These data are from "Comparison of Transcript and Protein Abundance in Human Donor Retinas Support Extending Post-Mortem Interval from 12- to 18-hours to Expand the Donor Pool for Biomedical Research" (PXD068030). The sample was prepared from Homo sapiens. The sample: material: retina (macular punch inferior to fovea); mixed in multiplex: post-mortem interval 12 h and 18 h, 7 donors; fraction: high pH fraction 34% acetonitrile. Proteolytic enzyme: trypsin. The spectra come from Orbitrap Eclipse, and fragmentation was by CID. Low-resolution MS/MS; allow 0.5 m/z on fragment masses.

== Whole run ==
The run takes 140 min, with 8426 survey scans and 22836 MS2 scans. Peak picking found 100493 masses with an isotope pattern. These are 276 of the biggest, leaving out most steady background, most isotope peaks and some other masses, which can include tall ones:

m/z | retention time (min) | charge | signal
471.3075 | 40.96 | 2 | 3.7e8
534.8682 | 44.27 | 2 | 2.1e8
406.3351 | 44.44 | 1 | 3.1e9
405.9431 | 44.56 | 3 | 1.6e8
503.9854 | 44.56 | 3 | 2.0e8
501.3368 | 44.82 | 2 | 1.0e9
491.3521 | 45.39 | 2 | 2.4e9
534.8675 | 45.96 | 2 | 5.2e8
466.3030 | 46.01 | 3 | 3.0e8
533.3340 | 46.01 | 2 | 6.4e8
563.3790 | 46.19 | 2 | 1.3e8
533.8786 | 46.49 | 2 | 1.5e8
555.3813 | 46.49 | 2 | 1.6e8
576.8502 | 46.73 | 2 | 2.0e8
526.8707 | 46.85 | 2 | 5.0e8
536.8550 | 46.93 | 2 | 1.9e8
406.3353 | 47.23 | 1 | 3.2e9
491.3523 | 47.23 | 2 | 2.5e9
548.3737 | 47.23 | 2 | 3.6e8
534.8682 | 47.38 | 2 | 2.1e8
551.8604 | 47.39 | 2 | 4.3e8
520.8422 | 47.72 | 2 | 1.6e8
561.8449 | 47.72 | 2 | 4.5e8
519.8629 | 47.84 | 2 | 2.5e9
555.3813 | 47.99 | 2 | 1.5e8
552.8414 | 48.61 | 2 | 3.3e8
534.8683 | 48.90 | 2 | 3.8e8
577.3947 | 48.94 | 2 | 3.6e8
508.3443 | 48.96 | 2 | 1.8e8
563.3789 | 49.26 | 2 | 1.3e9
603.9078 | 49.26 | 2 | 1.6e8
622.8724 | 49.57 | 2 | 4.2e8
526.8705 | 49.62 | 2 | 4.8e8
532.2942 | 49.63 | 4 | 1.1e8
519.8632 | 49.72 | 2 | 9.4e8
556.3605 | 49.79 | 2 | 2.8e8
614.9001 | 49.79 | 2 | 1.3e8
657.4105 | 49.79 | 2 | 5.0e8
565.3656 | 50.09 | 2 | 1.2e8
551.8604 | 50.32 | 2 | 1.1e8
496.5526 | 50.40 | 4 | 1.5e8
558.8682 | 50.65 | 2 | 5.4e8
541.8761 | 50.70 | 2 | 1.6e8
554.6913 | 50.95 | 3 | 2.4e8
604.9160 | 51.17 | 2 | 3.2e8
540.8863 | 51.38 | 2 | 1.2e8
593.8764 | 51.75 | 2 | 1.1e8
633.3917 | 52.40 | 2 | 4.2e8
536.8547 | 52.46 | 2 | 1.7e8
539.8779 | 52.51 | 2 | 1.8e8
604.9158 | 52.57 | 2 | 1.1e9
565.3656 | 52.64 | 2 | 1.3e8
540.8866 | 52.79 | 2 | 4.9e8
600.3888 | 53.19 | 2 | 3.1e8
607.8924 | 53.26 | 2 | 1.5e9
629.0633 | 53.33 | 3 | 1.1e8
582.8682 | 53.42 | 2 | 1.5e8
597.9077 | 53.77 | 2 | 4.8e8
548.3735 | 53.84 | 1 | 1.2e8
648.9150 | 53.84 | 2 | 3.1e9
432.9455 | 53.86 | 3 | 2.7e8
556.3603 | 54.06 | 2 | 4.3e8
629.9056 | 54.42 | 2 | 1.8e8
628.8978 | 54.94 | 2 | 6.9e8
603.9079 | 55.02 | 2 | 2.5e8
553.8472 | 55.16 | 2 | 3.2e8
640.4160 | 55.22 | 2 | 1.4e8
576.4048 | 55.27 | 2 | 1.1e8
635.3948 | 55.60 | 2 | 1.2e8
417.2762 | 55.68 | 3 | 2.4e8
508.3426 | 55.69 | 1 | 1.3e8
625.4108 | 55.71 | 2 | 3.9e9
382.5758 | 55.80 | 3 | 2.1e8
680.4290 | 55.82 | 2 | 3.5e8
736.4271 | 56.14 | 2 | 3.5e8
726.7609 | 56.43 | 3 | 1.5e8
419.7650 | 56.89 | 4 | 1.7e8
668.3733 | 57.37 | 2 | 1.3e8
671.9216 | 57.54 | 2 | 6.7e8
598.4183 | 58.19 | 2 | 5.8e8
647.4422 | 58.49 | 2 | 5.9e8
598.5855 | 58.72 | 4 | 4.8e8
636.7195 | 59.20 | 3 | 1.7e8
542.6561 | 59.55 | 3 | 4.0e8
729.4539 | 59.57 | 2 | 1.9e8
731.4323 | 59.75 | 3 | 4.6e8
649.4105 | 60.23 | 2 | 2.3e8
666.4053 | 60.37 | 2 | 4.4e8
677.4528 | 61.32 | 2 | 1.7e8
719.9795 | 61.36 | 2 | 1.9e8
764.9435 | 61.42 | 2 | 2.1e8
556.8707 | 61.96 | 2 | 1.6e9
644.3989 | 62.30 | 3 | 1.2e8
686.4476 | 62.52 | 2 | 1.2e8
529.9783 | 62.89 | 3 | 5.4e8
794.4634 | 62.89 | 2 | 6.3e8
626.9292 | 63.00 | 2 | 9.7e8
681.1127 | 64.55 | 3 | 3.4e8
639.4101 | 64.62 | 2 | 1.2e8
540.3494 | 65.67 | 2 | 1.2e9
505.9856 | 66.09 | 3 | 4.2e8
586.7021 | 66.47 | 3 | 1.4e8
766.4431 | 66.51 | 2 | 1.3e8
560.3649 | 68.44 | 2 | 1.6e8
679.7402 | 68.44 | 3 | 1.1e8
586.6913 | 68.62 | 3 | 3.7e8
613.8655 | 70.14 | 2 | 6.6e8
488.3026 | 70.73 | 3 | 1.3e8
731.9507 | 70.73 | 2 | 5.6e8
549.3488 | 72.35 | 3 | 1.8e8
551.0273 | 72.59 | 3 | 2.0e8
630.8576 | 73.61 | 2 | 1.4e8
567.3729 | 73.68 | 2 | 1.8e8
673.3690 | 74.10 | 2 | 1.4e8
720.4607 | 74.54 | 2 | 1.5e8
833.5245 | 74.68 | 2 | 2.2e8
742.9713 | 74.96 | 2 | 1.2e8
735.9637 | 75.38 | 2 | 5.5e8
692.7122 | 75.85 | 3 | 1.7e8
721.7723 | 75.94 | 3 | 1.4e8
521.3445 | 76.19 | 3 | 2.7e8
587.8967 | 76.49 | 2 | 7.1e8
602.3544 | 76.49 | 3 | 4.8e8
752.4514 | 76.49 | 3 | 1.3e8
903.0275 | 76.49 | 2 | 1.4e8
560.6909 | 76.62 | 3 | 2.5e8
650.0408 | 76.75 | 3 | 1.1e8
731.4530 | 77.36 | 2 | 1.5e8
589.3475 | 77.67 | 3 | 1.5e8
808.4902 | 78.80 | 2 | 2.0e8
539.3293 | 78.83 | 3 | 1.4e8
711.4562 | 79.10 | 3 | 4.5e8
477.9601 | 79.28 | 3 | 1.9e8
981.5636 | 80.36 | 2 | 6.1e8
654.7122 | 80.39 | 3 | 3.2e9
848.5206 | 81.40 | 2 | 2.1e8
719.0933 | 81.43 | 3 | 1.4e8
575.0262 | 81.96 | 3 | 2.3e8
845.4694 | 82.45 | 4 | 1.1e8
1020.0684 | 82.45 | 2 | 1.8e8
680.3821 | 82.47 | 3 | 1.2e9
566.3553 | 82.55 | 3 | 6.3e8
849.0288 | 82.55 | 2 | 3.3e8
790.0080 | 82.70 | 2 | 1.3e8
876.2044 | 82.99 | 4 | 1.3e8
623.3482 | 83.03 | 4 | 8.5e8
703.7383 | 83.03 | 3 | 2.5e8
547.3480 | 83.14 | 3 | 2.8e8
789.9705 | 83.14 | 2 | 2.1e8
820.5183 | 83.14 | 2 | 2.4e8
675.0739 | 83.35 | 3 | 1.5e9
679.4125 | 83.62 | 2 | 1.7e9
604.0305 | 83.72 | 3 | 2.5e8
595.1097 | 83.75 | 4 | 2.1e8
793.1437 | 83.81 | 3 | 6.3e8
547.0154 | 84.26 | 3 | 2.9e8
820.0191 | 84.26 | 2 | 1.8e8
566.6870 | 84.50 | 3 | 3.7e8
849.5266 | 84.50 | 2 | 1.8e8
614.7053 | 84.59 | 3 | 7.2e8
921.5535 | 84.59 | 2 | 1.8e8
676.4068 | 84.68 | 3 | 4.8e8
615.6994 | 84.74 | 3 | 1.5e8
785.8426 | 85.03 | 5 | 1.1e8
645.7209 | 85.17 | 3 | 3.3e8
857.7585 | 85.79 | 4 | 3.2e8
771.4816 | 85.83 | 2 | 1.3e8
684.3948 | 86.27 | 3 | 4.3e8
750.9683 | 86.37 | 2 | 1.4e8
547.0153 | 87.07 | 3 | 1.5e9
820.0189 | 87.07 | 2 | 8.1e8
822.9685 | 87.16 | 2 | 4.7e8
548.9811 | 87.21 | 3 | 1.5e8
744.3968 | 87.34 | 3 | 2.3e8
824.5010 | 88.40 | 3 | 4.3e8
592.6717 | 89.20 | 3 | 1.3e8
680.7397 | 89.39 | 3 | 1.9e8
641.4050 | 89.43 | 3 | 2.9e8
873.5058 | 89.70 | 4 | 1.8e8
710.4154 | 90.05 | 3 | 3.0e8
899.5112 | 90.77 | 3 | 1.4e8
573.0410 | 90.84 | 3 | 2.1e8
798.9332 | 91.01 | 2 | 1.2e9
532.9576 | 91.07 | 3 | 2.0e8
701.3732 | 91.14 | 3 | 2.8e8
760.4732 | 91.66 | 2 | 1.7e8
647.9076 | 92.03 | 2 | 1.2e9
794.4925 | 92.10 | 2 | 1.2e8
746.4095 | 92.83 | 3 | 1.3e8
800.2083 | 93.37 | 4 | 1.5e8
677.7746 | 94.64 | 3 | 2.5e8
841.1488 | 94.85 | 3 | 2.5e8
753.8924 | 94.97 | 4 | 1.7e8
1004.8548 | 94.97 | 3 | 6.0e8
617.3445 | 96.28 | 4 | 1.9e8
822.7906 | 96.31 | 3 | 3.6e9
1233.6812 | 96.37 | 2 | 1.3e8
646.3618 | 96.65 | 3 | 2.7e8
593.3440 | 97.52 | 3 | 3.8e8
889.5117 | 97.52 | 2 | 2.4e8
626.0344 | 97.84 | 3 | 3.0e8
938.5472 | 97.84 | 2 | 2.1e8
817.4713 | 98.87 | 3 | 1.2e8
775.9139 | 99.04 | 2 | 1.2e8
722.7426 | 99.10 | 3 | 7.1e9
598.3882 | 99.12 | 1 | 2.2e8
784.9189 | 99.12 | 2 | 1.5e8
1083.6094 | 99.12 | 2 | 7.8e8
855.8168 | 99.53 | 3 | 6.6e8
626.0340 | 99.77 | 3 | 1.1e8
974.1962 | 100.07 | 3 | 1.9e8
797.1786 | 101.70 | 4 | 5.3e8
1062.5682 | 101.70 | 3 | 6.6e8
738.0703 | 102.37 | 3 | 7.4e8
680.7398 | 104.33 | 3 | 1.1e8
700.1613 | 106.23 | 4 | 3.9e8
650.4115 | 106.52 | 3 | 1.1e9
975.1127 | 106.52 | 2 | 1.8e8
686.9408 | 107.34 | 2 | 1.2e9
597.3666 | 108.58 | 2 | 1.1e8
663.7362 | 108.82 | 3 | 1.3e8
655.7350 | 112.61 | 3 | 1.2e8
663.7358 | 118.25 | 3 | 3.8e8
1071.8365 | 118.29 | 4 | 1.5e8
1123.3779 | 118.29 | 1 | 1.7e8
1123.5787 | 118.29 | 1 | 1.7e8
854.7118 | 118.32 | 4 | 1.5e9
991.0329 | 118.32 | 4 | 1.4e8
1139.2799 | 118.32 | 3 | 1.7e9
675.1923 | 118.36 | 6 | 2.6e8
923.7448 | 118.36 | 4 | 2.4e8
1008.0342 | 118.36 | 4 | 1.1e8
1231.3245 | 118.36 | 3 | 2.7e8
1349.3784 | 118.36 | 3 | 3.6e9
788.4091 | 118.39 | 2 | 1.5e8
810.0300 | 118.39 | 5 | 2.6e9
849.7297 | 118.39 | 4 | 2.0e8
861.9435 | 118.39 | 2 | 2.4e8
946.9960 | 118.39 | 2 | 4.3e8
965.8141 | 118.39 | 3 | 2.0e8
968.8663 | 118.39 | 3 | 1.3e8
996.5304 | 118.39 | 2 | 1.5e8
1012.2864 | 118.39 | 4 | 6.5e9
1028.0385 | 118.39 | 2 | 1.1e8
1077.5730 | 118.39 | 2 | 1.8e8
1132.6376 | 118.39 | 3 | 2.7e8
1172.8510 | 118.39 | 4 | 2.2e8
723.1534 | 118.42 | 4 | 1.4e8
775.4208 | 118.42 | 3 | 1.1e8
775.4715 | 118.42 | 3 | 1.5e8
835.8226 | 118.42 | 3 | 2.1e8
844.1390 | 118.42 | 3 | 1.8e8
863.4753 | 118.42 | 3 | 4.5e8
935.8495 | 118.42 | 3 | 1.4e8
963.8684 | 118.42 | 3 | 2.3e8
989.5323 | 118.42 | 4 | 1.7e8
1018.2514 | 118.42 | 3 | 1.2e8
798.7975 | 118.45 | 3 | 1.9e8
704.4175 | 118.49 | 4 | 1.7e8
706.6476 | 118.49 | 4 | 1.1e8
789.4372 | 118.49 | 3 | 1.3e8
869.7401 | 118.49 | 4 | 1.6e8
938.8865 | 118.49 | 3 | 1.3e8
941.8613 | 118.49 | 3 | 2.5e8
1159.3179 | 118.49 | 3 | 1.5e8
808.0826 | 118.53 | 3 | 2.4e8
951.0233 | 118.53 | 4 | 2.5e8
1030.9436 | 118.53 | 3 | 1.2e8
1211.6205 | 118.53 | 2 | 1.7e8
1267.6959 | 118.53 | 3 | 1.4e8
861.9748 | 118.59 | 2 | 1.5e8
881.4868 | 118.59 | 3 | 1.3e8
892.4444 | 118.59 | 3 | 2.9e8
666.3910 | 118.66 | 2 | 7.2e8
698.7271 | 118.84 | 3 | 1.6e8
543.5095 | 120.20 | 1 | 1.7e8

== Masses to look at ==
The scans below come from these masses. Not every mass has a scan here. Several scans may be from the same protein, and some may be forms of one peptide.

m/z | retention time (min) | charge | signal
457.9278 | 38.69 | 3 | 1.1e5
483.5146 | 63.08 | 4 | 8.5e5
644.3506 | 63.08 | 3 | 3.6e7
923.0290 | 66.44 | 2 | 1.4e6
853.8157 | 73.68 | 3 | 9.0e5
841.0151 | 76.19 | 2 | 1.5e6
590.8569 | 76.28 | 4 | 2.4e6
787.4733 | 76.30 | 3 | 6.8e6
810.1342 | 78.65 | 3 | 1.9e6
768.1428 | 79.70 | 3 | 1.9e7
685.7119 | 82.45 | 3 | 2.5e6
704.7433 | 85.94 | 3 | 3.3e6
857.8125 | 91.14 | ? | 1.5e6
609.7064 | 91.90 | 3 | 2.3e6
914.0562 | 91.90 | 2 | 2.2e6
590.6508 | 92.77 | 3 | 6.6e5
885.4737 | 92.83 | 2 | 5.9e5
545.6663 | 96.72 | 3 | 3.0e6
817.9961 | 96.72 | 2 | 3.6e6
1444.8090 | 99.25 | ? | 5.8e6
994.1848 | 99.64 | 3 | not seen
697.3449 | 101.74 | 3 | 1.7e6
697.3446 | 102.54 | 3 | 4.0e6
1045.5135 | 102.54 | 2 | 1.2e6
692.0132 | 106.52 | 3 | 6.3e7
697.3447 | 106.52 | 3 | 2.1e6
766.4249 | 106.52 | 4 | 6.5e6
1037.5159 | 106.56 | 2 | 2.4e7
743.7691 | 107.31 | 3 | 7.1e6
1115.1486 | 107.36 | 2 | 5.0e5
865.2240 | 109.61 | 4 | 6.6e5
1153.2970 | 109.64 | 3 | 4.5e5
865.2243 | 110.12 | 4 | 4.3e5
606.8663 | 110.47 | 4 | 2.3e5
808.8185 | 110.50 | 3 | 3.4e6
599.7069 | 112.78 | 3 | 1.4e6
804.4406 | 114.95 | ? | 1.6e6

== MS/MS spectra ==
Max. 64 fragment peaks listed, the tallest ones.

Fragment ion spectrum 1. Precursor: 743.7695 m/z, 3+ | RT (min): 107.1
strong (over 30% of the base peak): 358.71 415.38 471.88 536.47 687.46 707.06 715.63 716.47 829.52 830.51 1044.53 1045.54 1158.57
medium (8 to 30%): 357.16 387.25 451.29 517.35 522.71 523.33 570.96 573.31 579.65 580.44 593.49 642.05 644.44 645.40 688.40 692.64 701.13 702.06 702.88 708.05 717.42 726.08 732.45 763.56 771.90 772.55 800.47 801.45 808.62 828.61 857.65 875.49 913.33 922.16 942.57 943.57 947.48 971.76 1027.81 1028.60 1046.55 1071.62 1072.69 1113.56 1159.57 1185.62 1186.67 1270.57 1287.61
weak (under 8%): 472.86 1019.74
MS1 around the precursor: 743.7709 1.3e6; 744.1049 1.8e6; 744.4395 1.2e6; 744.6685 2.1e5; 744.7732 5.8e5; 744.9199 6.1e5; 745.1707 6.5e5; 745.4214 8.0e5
ID: [TMTpro]-LVQAIIENPFLNGEVIR (0.99)
Protein: 3-hydroxyacyl-CoA dehydrogenase type-2 (HSD17B10, Q99714)
Fragment ions: 387.25 y3, 573.31 y5, 687.46 y6, 800.47 y7, 947.48 y8, 1044.53 y9, 522.71 y9++, 1158.57 y10, 579.65 y10++, 1287.61 y11, 644.44 y11++, 701.13 y12++, 517.35 b2, 716.47 b4, 358.71 b4++, 829.52 b5, 415.38 b5++, 942.57 b6, 471.88 b6++, 1071.62 b7, 536.47 b7++, 1185.62 b8, 593.49 b8++, 642.05 b9++, 715.63 b10++, 771.90 b11++, 857.65 b13++, 922.16 b14++, 971.76 b15++, 570.96 y10-H2O++, 1270.57 y11-NH3, 688.40 y6 isotope, 717.42 b4 isotope, 801.45 y7 isotope, 830.51 b5 isotope, 943.57 b6 isotope, 1045.54 y9 isotope, 1072.69 b7 isotope, 1159.57 y10 isotope, 1186.67 b8 isotope

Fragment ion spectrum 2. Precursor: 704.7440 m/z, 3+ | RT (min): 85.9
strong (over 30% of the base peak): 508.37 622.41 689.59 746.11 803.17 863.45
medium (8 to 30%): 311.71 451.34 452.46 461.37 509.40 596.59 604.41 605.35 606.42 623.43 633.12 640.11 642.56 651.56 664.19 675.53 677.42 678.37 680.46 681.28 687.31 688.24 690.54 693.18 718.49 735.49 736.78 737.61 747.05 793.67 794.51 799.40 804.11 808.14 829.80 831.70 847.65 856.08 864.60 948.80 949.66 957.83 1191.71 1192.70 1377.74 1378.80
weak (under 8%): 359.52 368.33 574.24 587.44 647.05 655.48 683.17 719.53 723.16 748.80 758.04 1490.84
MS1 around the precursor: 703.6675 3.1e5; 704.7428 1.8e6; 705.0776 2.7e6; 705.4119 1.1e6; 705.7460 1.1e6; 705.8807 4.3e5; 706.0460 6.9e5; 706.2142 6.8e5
ID: VVSVLTVLHQDWLNGK[TMTpro] (0.99)
Protein: Immunoglobulin gamma-1 heavy chain (P0DOX5) (or a close relative)
Fragment ions: 451.34 y1, 508.37 y2, 622.41 y3, 311.71 y3++, 735.49 y4, 461.37 y5++, 651.56 y8++, 808.14 y11++, 957.83 y14++, 1191.71 b11, 596.59 b11++, 1377.74 b12, 689.59 b12++, 1490.84 b13, 746.11 b13++, 803.17 b14++, 831.70 b15++, 604.41 y3-H2O, 605.35 y3-NH3, 718.49 y4-NH3, 642.56 y8-H2O++, 587.44 b11-H2O++, 680.46 b7-H2O or b12-H2O++, 509.40 y2 isotope, 606.42 y3-NH3 isotope, 623.43 y3 isotope, 719.53 y4-NH3 isotope, 1192.70 b11 isotope, 1378.80 b12 isotope

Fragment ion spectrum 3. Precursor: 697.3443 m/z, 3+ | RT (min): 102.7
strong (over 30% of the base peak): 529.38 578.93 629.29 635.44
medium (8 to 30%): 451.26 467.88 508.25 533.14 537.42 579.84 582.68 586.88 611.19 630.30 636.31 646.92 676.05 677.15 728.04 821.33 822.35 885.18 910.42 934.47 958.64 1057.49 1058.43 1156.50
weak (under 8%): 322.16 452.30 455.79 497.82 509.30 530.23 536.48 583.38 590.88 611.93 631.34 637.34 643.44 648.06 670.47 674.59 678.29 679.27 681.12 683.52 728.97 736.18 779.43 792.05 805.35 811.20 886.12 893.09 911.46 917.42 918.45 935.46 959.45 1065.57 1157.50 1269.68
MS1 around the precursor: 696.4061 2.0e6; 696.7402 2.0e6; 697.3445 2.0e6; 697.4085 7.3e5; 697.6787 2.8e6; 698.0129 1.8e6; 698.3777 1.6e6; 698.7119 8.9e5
ID: [TMTpro]-IDDMMFVLQGQWM[Oxidation]R (0.99)
Protein: Cytochrome b-c1 complex subunit 1, mitochondrial (UQCRC1, P31930)
Fragment ions: 322.16 y2, 508.25 y3, 636.31 y4, 821.33 y6, 934.47 y7, 467.88 y7++, 590.88 y9++, 910.42 b5, 1057.49 b6, 529.38 b6++, 1156.50 b7, 578.93 b7++, 1269.68 b8, 635.44 b8++, 728.04 b10++, 792.05 b11++, 885.18 b12++, 958.64 b13++, 917.42 y7-NH3, 509.30 y3 isotope, 637.34 y4 isotope, 822.35 y6 isotope, 911.46 b5 isotope, 935.46 y7 isotope, 1058.43 b6 isotope, 1157.50 b7 isotope

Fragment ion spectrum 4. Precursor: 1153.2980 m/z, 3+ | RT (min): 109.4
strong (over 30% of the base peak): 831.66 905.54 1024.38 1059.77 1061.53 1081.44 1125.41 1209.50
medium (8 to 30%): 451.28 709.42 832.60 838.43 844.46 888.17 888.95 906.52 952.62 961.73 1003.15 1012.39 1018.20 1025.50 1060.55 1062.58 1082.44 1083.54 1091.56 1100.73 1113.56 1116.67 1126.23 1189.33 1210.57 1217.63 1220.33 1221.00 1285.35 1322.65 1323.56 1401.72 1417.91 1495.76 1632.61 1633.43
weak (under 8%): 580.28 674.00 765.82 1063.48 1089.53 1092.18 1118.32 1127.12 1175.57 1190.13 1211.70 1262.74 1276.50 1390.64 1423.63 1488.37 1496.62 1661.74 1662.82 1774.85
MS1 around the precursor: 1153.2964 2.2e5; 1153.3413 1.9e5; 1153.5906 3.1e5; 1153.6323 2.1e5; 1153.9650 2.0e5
ID: [TMTpro]-MVVTAVGVNSQTGIIFTLLGAGGEEEEK[TMTpro] (0.99)
Protein: Plasma membrane calcium-transporting ATPase 3 (ATP2B3, Q16720) (or a close relative)
Fragment ions: 451.28 y1, 580.28 y2, 709.42 y3, 838.43 y4, 1024.38 y6, 1081.44 y7, 1209.50 y9, 1322.65 y10, 905.54 b6, 1061.53 b8, 1175.57 b9, 1262.74 b10, 1390.64 b11, 1661.74 b14, 831.66 b14++, 1774.85 b15, 888.17 b15++, 961.73 b16++, 1012.39 b17++, 1125.41 b19++, 1189.33 b21++, 1217.63 b22++, 1089.53 y18-H2O++, 952.62 b16-H2O++, 1003.15 b17-H2O++, 1059.77 b18-H2O++, 1495.76 b27-H2O++ or b27-NH3++, 906.52 b6 isotope, 1025.50 y6 isotope, 1062.58 b8 isotope, 1082.44 y7 isotope, 1210.57 y9 isotope, 1323.56 y10 isotope, 1662.82 b14 isotope

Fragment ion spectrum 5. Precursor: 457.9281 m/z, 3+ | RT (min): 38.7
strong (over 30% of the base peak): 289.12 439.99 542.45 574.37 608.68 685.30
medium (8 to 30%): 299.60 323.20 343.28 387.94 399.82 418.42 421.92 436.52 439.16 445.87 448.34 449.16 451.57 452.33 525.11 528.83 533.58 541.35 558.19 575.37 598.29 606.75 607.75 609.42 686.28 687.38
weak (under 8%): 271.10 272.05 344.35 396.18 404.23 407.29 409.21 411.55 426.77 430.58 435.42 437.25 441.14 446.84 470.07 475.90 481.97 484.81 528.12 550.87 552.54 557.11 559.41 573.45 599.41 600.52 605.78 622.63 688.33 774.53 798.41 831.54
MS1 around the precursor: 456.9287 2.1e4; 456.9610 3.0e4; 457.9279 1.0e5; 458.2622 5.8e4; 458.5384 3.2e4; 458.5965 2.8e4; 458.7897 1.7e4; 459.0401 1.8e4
ID: [TMTpro]-VGILSGHDNR (0.99)
Protein: Guanine nucleotide-binding protein G(I)/G(S)/G(T) subunit beta-3 (GNB3, P16520)
Fragment ions: 289.12 y2, 541.35 y4, 598.29 y5, 299.60 y5++, 685.30 y6, 343.28 y6++, 798.41 y7, 399.82 y7++, 574.37 b3, 687.38 b4, 774.53 b5, 387.94 b5++, 831.54 b6, 542.45 b8++, 575.37 b3 isotope, 686.28 y6 isotope, 688.33 b4 isotope

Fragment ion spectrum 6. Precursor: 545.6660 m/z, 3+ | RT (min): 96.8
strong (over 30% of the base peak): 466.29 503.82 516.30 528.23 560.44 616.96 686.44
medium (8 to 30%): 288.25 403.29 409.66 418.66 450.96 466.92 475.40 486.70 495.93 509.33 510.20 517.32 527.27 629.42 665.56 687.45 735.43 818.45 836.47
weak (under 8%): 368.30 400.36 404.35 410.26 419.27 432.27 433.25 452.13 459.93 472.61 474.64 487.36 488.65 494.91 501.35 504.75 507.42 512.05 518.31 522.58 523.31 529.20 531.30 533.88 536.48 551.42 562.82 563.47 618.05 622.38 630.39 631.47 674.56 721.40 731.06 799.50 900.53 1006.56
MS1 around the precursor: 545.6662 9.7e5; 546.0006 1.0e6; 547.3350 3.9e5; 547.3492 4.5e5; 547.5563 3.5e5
ID: [TMTpro]-SMVLTLGLIDLR (0.99)
Protein: ATP synthase mitochondrial F1 complex assembly factor 2 (ATPAF2, Q8N5M1)
Fragment ions: 288.25 y2, 403.29 y3, 516.30 y4, 629.42 y5, 686.44 y6, 799.50 y7, 400.36 y7++, 900.53 y8, 450.96 y8++, 507.42 y9++, 523.31 b2, 735.43 b4, 836.47 b5, 475.40 b6++, 1006.56 b7, 503.82 b7++, 560.44 b8++, 616.96 b9++, 674.56 b10++, 731.06 b11++, 818.45 b5-H2O, 466.29 b6-H2O++, 665.56 b10-H2O++, 404.35 y3 isotope, 517.32 y4 isotope, 630.39 y5 isotope, 687.45 y6 isotope

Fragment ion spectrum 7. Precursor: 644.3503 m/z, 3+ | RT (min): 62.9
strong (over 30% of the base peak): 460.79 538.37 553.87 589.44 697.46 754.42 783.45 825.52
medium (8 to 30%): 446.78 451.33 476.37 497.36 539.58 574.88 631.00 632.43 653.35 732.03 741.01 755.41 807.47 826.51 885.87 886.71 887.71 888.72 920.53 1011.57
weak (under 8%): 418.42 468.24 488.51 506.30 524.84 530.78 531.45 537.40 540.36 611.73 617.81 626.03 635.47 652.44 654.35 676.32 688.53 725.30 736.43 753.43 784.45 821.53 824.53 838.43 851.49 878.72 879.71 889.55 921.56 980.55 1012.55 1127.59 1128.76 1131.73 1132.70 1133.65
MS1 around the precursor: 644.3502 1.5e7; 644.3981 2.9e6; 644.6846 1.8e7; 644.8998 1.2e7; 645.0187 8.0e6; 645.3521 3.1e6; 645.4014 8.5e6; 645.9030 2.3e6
ID: [TMTpro]-IYAMHWATDSK[TMTpro] (0.99)
Protein: Guanine nucleotide-binding protein G(I)/G(S)/G(T) subunit beta-3 (GNB3, P16520)
Fragment ions: 451.33 y1, 538.37 y2, 653.35 y3, 754.42 y4, 825.52 y5, 1011.57 y6, 506.30 y6++, 574.88 y7++, 418.42 b1, 652.44 b3, 783.45 b4, 920.53 b5, 460.79 b5++, 553.87 b6++, 589.44 b7++, 697.46 b9++, 741.01 b10++, 736.43 y4-H2O, 807.47 y5-H2O, 497.36 y6-H2O++, 631.00 b8-H2O++, 732.03 b10-H2O++, 654.35 y3 isotope, 755.41 y4 isotope, 784.45 b4 isotope, 826.51 y5 isotope, 921.56 b5 isotope, 1012.55 y6 isotope

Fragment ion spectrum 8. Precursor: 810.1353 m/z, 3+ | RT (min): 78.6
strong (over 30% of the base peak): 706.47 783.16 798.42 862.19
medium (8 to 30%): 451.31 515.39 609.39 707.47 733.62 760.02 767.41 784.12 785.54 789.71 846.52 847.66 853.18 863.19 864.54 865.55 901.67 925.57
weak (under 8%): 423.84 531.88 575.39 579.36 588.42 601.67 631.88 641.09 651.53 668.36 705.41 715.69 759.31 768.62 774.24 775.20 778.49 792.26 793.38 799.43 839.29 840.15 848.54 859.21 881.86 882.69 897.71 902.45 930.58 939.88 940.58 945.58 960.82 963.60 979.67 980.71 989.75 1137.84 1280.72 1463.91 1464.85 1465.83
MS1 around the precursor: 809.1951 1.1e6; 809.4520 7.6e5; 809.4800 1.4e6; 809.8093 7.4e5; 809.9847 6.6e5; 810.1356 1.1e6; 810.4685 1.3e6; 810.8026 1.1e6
ID: [TMTpro]-PLPWPGNTLGQVGTPGTK[TMTpro] (0.99)
Protein: GH3 domain-containing protein (GHDC, Q8N2G8)
Fragment ions: 451.31 y1, 609.39 y3, 706.47 y4, 864.54 y6, 963.60 y7, 767.41 y13++, 515.39 b2, 798.42 b4, 1280.72 b9, 733.62 b11++, 783.16 b12++, 862.19 b14++, 989.75 b17++, 846.52 y6-H2O, 945.58 y7-H2O, 853.18 b14-H2O++, 901.67 b15-H2O++, 707.47 y4 isotope, 799.43 b4 isotope, 847.66 y6-H2O isotope, 865.55 y6 isotope

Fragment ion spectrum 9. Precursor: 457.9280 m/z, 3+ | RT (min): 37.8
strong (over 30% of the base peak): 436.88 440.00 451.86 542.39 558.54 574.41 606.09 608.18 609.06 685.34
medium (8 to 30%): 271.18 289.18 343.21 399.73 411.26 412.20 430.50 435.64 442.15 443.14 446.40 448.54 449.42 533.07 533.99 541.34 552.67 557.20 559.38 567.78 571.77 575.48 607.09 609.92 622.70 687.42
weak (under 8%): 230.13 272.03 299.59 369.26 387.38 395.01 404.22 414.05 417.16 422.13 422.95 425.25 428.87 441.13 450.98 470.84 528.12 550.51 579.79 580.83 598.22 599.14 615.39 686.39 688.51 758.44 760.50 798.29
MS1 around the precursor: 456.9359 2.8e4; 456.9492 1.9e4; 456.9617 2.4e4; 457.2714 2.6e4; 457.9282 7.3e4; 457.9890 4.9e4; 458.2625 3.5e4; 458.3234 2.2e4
Same precursor as scan 5. Shared peaks include scan 5's b8++, y2, y4, y5, y6, y6++, y7 and y7++.
ID: [TMTpro]-VGILSGHDNR (0.99)
Protein: Guanine nucleotide-binding protein G(I)/G(S)/G(T) subunit beta-3 (GNB3, P16520)
Fragment ions: 289.18 y2, 541.34 y4, 598.22 y5, 685.34 y6, 343.21 y6++, 798.29 y7, 399.73 y7++, 574.41 b3, 687.42 b4, 542.39 b8++, 271.18 y2-H2O or y4++, 451.86 p-H2O+++, 575.48 b3 isotope, 686.39 y6 isotope

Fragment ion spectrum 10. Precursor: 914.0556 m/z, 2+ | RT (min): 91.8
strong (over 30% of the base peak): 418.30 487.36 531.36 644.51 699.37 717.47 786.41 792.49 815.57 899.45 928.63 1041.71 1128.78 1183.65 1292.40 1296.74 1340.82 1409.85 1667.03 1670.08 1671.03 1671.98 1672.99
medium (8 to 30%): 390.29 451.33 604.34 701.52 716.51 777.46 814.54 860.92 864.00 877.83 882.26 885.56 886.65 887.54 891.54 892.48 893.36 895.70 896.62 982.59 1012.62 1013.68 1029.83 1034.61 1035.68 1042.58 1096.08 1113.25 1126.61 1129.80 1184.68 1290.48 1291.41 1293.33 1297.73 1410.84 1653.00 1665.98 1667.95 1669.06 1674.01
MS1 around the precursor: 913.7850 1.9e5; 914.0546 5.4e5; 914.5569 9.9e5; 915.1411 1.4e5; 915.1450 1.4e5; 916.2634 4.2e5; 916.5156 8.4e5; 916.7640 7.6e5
ID: [TMTpro]-LLLGNLLSPDNVVR (0.99)
Protein: Importin-5 (IPO5, O00410)
Fragment ions: 487.36 y4, 699.37 y6, 786.41 y7, 899.45 y8, 1012.62 y9, 1126.61 y10, 1183.65 y11, 1296.74 y12, 1409.85 y13, 418.30 b1, 531.36 b2, 644.51 b3, 701.52 b4, 815.57 b5, 928.63 b6, 1041.71 b7, 1128.78 b8, 1340.82 b10, 1653.00 b13, 390.29 a1, 1042.58 b7 isotope, 1129.80 b8 isotope, 1184.68 y11 isotope, 1297.73 y12 isotope, 1410.84 y13 isotope

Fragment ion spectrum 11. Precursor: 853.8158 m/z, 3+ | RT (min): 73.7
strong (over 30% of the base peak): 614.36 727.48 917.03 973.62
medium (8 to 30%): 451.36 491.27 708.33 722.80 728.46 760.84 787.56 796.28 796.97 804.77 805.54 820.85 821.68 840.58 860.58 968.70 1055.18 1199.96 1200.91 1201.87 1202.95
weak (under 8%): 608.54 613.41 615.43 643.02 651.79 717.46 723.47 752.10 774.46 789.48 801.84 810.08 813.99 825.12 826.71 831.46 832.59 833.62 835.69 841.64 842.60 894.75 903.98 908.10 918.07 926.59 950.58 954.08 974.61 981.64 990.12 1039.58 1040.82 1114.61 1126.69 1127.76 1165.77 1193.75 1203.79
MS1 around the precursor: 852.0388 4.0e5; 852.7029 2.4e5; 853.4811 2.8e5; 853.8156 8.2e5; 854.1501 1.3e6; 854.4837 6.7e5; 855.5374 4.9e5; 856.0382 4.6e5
ID: [TMTpro]-K[TMTpro]EDFSSMSAQLLYK[TMTpro] (0.99)
Protein: Rabankyrin-5 (ANKFY1, Q9P2R3)
Fragment ions: 451.36 y1, 614.36 y2, 727.48 y3, 840.58 y4, 968.70 y5, 1039.58 y6, 1126.69 y7, 981.64 b3, 491.27 b3++, 717.46 b7++, 760.84 b8++, 796.28 b9++, 860.58 b10++, 917.03 b11++, 973.62 b12++, 1055.18 b13++, 950.58 y5-H2O, 787.56 b9-H2O++, 615.43 y2 isotope, 728.46 y3 isotope, 841.64 y4 isotope

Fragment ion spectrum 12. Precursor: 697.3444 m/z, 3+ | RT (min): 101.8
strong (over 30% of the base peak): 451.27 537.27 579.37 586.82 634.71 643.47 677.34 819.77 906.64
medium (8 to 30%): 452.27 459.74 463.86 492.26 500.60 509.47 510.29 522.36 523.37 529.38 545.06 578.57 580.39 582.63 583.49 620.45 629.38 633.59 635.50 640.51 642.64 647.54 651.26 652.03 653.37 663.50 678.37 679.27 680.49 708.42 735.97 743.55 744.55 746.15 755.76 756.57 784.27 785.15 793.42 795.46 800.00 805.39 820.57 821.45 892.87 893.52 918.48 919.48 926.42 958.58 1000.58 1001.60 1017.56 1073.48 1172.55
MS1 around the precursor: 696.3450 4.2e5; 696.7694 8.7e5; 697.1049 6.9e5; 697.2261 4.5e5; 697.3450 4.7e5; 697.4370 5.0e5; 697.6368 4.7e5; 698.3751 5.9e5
ID: [TMTpro]-IDDM[Oxidation]MFVLQGQWMR (0.85); alternatively [TMTpro]-IDDMM[Oxidation]FVLQGQWMR (0.15)
Protein: Cytochrome b-c1 complex subunit 1, mitochondrial (UQCRC1, P31930)
Fragment ions for the leading candidate: 492.26 y3, 677.34 y5, 805.39 y6, 918.48 y7, 459.74 y7++, 1017.56 y8, 509.47 y8++, 795.46 b4, 926.42 b5, 1073.48 b6, 537.27 b6++, 1172.55 b7, 586.82 b7++, 643.47 b8++, 735.97 b10++, 800.00 b11++, 892.87 b12++, 958.58 b13++, 620.45 y4 or a3, 678.37 y5 isotope, 919.48 y7 isotope

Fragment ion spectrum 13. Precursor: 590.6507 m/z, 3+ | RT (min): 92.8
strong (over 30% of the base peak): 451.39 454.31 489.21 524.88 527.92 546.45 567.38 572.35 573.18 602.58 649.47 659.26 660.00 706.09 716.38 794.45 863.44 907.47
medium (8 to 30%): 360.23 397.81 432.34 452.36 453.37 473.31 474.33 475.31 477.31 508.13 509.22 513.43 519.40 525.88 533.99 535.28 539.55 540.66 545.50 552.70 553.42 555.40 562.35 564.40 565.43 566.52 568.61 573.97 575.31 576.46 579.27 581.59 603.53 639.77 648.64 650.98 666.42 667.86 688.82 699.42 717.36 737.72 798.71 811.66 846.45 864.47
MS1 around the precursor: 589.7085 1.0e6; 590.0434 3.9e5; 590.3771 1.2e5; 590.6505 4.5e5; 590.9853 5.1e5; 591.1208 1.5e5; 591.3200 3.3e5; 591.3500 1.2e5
ID: [TMTpro]-VMMQLFNEINAR (0.99)
Protein: Plasma membrane calcium-transporting ATPase 3 (ATP2B3, Q16720) (or a close relative)
Fragment ions: 360.23 y3, 473.31 y4, 716.38 y6, 863.44 y7, 432.34 y7++, 489.21 y8++, 535.28 b2, 666.42 b3, 794.45 b4, 907.47 b5, 527.92 b6++, 649.47 b8++, 706.09 b9++, 798.71 b11++, 474.33 y4 isotope, 717.36 y6 isotope, 864.47 y7 isotope

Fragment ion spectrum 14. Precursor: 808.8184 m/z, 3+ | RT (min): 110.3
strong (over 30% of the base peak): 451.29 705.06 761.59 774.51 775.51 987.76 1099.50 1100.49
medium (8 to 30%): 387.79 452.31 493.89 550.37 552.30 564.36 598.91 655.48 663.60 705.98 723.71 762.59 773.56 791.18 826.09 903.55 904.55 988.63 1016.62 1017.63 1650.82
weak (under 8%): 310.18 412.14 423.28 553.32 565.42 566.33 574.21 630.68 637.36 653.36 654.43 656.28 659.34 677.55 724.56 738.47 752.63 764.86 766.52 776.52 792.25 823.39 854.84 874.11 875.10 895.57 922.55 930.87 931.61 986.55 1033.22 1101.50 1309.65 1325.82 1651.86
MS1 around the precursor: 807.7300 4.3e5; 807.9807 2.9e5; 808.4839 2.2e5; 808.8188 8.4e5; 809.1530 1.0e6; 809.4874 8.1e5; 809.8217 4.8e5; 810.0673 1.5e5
ID: [TMTpro]-DFQQYLPLVIEPLIK[TMTpro] (0.99)
Protein: Ran-binding protein 6 (RANBP6, O60518)
Fragment ions: 451.29 y1, 564.36 y2, 677.55 y3, 774.51 y4, 387.79 y4++, 903.55 y5, 1016.62 y6, 1325.82 y9, 663.60 y9++, 823.39 b4, 986.55 b5, 493.89 b5++, 1099.50 b6, 598.91 b7++, 1309.65 b8, 655.48 b8++, 705.06 b9++, 761.59 b10++, 1650.82 b11, 826.09 b11++, 987.76 b14++, 654.43 y9-H2O++, 752.63 b10-H2O++, 452.31 y1 isotope, 565.42 y2 isotope, 775.51 y4 isotope, 904.55 y5 isotope, 1017.63 y6 isotope, 1100.49 b6 isotope, 1651.86 b11 isotope

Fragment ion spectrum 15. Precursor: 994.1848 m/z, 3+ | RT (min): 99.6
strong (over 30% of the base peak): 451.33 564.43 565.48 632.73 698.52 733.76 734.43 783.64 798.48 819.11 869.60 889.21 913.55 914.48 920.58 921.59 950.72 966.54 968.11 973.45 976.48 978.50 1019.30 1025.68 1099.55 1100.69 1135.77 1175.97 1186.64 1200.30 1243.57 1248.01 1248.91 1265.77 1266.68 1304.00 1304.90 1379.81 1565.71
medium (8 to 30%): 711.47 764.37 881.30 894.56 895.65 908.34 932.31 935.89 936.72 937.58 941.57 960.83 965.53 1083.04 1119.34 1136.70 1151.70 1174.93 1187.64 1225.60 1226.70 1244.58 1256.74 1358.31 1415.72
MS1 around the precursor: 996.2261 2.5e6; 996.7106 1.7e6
ID: [TMTpro]-VSC[Carbamidomethyl]LGVTADGMAVATGSWDSFLK[TMTpro] (0.99)
Protein: Guanine nucleotide-binding protein G(I)/G(S)/G(T) subunit beta-3 (GNB3, P16520)
Fragment ions: 451.33 y1, 564.43 y2, 711.47 y3, 798.48 y4, 913.55 y5, 1099.55 y6, 1186.64 y7, 1243.57 y8, 1415.72 y10, 764.37 b4, 920.58 b6, 698.52 b11++, 733.76 b12++, 1565.71 b13, 783.64 b13++, 819.11 b14++, 869.60 b15++, 941.57 b17++, 1135.77 b20++, 1265.77 b22++, 1225.60 y8-H2O, 1025.68 b18-H2O++, 1083.04 b19-H2O++, 1200.30 b21-H2O++, 1256.74 b22-H2O++, 565.48 y2 isotope, 914.48 y5 isotope, 921.59 b6 isotope, 1100.69 y6 isotope, 1187.64 y7 isotope, 1226.70 y8-H2O isotope, 1244.58 y8 isotope

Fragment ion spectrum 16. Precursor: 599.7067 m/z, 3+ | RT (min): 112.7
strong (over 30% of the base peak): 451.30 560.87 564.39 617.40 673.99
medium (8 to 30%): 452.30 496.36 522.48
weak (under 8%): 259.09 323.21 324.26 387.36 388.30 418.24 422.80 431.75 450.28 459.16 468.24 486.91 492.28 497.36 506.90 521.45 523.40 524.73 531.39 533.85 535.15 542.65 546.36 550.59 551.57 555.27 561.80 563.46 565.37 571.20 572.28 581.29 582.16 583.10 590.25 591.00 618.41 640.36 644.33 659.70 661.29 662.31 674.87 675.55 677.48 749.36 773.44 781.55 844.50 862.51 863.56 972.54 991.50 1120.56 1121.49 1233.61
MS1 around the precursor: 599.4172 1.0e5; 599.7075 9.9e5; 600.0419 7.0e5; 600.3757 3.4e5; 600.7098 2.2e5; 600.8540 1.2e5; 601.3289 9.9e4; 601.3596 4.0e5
ID: [TMTpro]-LLMSLEELIK[TMTpro] (0.99)
Protein: Utrophin (UTRN, P46939)
Fragment ions: 451.30 y1, 564.39 y2, 677.48 y3, 468.24 y5++, 524.73 y6++, 749.36 b4, 862.51 b5, 431.75 b5++, 496.36 b6++, 1120.56 b7, 560.87 b7++, 617.40 b8++, 673.99 b9++, 546.36 y2-H2O, 422.80 b5-H2O++, 452.30 y1 isotope, 565.37 y2 isotope, 863.56 b5 isotope, 1121.49 b7 isotope

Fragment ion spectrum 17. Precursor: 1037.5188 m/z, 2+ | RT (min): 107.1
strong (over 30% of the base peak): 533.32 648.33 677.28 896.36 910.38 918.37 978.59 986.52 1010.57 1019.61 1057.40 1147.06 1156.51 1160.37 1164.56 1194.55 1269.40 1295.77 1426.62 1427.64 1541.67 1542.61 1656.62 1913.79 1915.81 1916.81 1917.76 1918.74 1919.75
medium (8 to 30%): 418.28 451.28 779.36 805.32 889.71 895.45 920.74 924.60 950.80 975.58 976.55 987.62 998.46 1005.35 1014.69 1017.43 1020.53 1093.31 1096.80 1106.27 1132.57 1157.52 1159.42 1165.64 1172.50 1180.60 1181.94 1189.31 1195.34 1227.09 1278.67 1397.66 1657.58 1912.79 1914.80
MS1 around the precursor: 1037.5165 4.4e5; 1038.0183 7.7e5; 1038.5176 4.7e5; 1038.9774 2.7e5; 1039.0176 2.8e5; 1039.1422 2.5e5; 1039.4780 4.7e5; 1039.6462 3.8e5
Against scan 3, the neutral mass is about 15.99 Da lighter. Recurring here: that scan's b5, b6 and b7. Shifted by that mass: scan 3's y6 to 805.32, y7 to 918.37.
ID: [TMTpro]-IDDMMFVLQGQWMR (0.99)
Protein: Cytochrome b-c1 complex subunit 1, mitochondrial (UQCRC1, P31930)
Fragment ions: 677.28 y5, 805.32 y6, 918.37 y7, 1017.43 y8, 1164.56 y9, 1295.77 y10, 1426.62 y11, 1541.67 y12, 1656.62 y13, 418.28 b1, 533.32 b2, 648.33 b3, 779.36 b4, 910.38 b5, 1057.40 b6, 1156.51 b7, 1397.66 b9, 1157.52 b7 isotope, 1165.64 y9 isotope, 1427.64 y11 isotope, 1542.61 y12 isotope, 1657.58 y13 isotope

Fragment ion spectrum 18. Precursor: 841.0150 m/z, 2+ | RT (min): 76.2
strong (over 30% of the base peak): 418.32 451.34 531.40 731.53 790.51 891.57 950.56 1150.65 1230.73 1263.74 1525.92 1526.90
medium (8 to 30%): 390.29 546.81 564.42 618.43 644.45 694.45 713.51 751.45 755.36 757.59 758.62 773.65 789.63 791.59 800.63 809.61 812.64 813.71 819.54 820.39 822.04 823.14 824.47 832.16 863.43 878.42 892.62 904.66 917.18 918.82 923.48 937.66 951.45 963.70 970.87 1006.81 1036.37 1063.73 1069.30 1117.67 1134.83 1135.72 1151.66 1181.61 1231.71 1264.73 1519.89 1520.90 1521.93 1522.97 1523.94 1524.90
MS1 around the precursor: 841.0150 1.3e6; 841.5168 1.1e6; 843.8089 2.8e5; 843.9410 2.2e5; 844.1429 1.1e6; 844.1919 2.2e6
ID: [TMTpro]-ILSLC[Carbamidomethyl]PEIK[TMTpro] (0.99)
Protein: Pyridoxal phosphate homeostasis protein (PLPBP, O94903)
Fragment ions: 451.34 y1, 564.42 y2, 790.51 y4, 950.56 y5, 1063.73 y6, 1150.65 y7, 1263.74 y8, 418.32 b1, 531.40 b2, 618.43 b3, 731.53 b4, 891.57 b5, 1117.67 b7, 1230.73 b8, 713.51 b4-H2O, 390.29 a1, 832.16 p-H2O++, 791.59 y4 isotope, 892.62 b5 isotope, 951.45 y5 isotope, 1151.66 y7 isotope, 1231.71 b8 isotope, 1264.73 y8 isotope

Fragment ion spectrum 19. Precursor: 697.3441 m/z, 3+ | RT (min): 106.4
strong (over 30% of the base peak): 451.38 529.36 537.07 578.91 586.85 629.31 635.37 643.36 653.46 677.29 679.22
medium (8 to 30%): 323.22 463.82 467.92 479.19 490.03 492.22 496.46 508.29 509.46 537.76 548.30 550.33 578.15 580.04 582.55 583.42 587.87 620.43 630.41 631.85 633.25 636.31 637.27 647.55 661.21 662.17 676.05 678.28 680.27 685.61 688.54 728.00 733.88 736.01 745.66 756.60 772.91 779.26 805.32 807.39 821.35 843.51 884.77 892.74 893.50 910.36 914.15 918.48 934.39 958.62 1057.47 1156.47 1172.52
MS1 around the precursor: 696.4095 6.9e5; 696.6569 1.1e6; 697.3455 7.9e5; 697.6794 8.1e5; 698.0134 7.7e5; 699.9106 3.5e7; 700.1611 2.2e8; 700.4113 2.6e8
The same precursor as scan 3, but 4 min later. The peaks in common include that scan's b7, b7++, b8++, b10++, b13++, y6, y7 and y7++.
ID: [TMTpro]-IDDMMFVLQGQWM[Oxidation]R (0.50); alternatively [TMTpro]-IDDMM[Oxidation]FVLQGQWMR (0.30); alternatively [TMTpro]-IDDM[Oxidation]MFVLQGQWMR (0.10)
Protein: Cytochrome b-c1 complex subunit 1, mitochondrial (UQCRC1, P31930)
Fragment ions for the leading candidate: 821.35 y6, 934.39 y7, 467.92 y7++, 910.36 b5, 1057.47 b6, 529.36 b6++, 1156.47 b7, 578.91 b7++, 635.37 b8++, 728.00 b10++, 958.62 b13++, 779.26 b4 or y12++

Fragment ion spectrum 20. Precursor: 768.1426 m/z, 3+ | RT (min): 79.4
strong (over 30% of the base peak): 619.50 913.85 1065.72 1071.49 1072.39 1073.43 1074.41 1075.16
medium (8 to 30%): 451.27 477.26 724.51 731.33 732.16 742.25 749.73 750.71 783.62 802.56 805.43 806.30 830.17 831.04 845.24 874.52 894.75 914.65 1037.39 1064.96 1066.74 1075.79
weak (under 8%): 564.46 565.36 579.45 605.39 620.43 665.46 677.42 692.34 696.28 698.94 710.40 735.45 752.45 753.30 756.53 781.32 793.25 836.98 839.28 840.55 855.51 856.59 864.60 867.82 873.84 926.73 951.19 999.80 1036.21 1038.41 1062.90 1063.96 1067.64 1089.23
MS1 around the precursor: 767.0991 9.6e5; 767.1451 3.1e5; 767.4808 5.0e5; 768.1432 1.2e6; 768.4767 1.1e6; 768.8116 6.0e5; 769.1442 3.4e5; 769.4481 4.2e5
ID: [TMTpro]-GDTNIK[TMTpro]PILQVINIR (0.99)
Protein: Replication protein A 70 kDa DNA-binding subunit (RPA1, P27694)
Fragment ions: 742.25 y6, 855.51 y7, 1065.72 y9, 749.73 y10++, 806.30 y11++, 913.85 y13++, 477.26 b2, 692.34 b4, 805.43 b5, 619.50 b6++, 845.24 b10++, 894.75 b11++, 951.19 b12++, 1064.96 b14++, 724.51 b8++ or y6-H2O, 856.59 y7 isotope, 1066.74 y9 isotope

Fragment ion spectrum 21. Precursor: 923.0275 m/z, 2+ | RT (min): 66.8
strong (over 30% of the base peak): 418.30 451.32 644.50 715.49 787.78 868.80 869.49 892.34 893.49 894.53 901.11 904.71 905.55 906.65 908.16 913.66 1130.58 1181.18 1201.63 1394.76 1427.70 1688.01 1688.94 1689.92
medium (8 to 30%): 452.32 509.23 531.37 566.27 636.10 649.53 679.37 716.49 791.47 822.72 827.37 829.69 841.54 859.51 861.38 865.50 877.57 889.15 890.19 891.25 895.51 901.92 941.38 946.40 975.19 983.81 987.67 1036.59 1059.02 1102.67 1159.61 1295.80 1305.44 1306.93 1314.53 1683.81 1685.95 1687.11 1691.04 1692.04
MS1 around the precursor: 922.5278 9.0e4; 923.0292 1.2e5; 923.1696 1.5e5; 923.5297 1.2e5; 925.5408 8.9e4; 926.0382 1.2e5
ID: [TMTpro]-ILLAGC[Carbamidomethyl]PSYDK[TMTpro] (0.99)
Protein: Bifunctional UDP-N-acetylglucosamine 2-epimerase/N-acetylmannosamine kinase (GNE, Q9Y223)
Fragment ions: 451.32 y1, 566.27 y2, 913.66 y5, 1130.58 y7, 1201.63 y8, 1427.70 y10, 418.30 b1, 531.37 b2, 644.50 b3, 715.49 b4, 1394.76 b10, 452.32 y1 isotope

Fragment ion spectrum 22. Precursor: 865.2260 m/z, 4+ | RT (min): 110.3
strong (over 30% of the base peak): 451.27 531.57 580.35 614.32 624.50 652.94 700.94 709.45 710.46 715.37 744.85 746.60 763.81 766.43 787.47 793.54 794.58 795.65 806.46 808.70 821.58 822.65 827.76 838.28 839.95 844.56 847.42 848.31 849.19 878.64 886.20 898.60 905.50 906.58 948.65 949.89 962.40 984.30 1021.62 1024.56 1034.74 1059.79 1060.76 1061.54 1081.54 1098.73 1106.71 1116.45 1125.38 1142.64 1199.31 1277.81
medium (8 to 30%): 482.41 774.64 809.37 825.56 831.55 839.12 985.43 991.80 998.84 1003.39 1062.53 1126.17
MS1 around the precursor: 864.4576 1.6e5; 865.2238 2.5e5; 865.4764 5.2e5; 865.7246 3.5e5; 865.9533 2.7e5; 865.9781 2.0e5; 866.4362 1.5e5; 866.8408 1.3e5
The same neutral mass as scan 4, in a different charge state. Shared peaks include that scan's b8, b14++, b19++, y1, y2, y3, y6 and y7.
ID: [TMTpro]-MVVTAVGVNSQTGIIFTLLGAGGEEEEK[TMTpro] (0.99)
Protein: Plasma membrane calcium-transporting ATPase 3 (ATP2B3, Q16720) (or a close relative)
Fragment ions: 451.27 y1, 580.35 y2, 709.45 y3, 1024.56 y6, 1081.54 y7, 984.30 y16++, 1034.74 y17++, 1098.73 y18++, 1199.31 y20++, 806.46 b5, 905.50 b6, 1061.54 b8, 831.55 b14++, 1125.38 b19++, 710.46 y3 isotope, 1062.53 b8 isotope

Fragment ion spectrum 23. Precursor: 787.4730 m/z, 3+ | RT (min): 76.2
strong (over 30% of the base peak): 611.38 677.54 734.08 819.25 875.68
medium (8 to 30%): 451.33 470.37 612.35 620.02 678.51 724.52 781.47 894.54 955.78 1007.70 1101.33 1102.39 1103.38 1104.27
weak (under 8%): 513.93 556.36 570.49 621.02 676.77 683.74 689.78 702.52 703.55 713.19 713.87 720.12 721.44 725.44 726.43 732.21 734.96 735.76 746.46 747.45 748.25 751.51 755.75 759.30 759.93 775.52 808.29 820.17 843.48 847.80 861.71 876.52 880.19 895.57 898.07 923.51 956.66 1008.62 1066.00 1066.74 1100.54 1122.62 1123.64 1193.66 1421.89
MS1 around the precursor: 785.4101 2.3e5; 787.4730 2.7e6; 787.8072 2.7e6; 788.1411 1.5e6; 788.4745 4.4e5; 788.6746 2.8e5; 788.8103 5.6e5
ID: [TMTpro]-SK[TMTpro]DSLVDIIGIC[Carbamidomethyl]K[TMTpro] (0.99)
Protein: Replication protein A 70 kDa DNA-binding subunit (RPA1, P27694)
Fragment ions: 451.33 y1, 611.38 y2, 724.52 y3, 781.47 y4, 894.54 y5, 1007.70 y6, 1122.62 y7, 1421.89 y10, 470.37 b3++, 513.93 b4++, 570.49 b5++, 620.02 b6++, 677.54 b7++, 734.08 b8++, 819.25 b10++, 875.68 b11++, 955.78 b12++, 612.35 y2 isotope, 725.44 y3 isotope, 895.57 y5 isotope, 1123.64 y7 isotope

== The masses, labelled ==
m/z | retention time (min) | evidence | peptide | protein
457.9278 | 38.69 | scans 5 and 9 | [TMTpro]-VGILSGHDNR | GNB3
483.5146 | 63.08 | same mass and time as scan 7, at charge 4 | [TMTpro]-IYAMHWATDSK[TMTpro] | GNB3
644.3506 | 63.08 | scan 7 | [TMTpro]-IYAMHWATDSK[TMTpro] | GNB3
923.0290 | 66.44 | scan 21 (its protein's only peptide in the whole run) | [TMTpro]-ILLAGC[Carbamidomethyl]PSYDK[TMTpro] | GNE (rests on one peptide)
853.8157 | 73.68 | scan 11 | [TMTpro]-K[TMTpro]EDFSSMSAQLLYK[TMTpro] | ANKFY1
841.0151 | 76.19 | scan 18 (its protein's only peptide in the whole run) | [TMTpro]-ILSLC[Carbamidomethyl]PEIK[TMTpro] | PLPBP (rests on one peptide)
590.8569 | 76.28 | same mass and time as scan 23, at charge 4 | [TMTpro]-SK[TMTpro]DSLVDIIGIC[Carbamidomethyl]K[TMTpro] | RPA1
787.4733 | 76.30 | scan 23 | [TMTpro]-SK[TMTpro]DSLVDIIGIC[Carbamidomethyl]K[TMTpro] | RPA1
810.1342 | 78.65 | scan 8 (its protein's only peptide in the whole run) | [TMTpro]-PLPWPGNTLGQVGTPGTK[TMTpro] | GHDC (rests on one peptide)
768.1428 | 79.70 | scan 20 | [TMTpro]-GDTNIK[TMTpro]PILQVINIR | RPA1
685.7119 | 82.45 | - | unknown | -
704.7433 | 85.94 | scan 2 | VVSVLTVLHQDWLNGK[TMTpro] | Immunoglobulin gamma-1 heavy chain (P0DOX5) (or a close relative)
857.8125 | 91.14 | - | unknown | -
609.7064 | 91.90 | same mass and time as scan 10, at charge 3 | [TMTpro]-LLLGNLLSPDNVVR | IPO5
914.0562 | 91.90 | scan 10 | [TMTpro]-LLLGNLLSPDNVVR | IPO5
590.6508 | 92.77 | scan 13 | [TMTpro]-VMMQLFNEINAR | ATP2B3 (or a close relative)
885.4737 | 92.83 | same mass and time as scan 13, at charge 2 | [TMTpro]-VMMQLFNEINAR | ATP2B3 (or a close relative)
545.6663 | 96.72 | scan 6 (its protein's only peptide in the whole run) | [TMTpro]-SMVLTLGLIDLR | ATPAF2 (rests on one peptide)
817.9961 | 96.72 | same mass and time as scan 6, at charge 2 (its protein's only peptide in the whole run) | [TMTpro]-SMVLTLGLIDLR | ATPAF2 (rests on one peptide)
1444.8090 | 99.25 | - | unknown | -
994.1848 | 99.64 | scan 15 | [TMTpro]-VSC[Carbamidomethyl]LGVTADGMAVATGSWDSFLK[TMTpro] | GNB3
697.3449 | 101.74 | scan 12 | [TMTpro]-IDDM[Oxidation]MFVLQGQWMR (site uncertain) | UQCRC1
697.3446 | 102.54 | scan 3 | [TMTpro]-IDDMMFVLQGQWM[Oxidation]R | UQCRC1
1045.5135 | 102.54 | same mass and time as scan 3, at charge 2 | [TMTpro]-IDDMMFVLQGQWM[Oxidation]R | UQCRC1
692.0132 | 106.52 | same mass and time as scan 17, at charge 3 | [TMTpro]-IDDMMFVLQGQWMR | UQCRC1
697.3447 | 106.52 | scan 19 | [TMTpro]-IDDMMFVLQGQWM[Oxidation]R (site uncertain) | UQCRC1
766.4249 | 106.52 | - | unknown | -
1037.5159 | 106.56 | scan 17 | [TMTpro]-IDDMMFVLQGQWMR | UQCRC1
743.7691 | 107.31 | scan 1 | [TMTpro]-LVQAIIENPFLNGEVIR | HSD17B10
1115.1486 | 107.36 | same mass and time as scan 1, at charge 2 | [TMTpro]-LVQAIIENPFLNGEVIR | HSD17B10
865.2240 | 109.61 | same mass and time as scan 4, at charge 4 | [TMTpro]-MVVTAVGVNSQTGIIFTLLGAGGEEEEK[TMTpro] | ATP2B3 (or a close relative)
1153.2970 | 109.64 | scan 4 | [TMTpro]-MVVTAVGVNSQTGIIFTLLGAGGEEEEK[TMTpro] | ATP2B3 (or a close relative)
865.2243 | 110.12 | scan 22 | [TMTpro]-MVVTAVGVNSQTGIIFTLLGAGGEEEEK[TMTpro] | ATP2B3 (or a close relative)
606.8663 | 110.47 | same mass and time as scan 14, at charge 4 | [TMTpro]-DFQQYLPLVIEPLIK[TMTpro] | RANBP6
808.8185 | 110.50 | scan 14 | [TMTpro]-DFQQYLPLVIEPLIK[TMTpro] | RANBP6
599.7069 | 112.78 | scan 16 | [TMTpro]-LLMSLEELIK[TMTpro] | UTRN
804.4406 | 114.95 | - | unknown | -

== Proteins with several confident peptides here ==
- Scans 4, 13 and 22: 2 peptides of Plasma membrane calcium-transporting ATPase 3 (ATP2B3, Q16720). These scans cover residues 274-301 and 977-988 of its 1220 residues. Each could also come from a close relative.
- Scans 5, 7, 9 and 15: 3 peptides of Guanine nucleotide-binding protein G(I)/G(S)/G(T) subunit beta-3 (GNB3, P16520). These scans cover residues 58-68 and 305-337 of its 340 residues.
- Scans 20 and 23: 2 peptides of Replication protein A 70 kDa DNA-binding subunit (RPA1, P27694). These scans cover residues 17-31 and 312-324 of its 616 residues.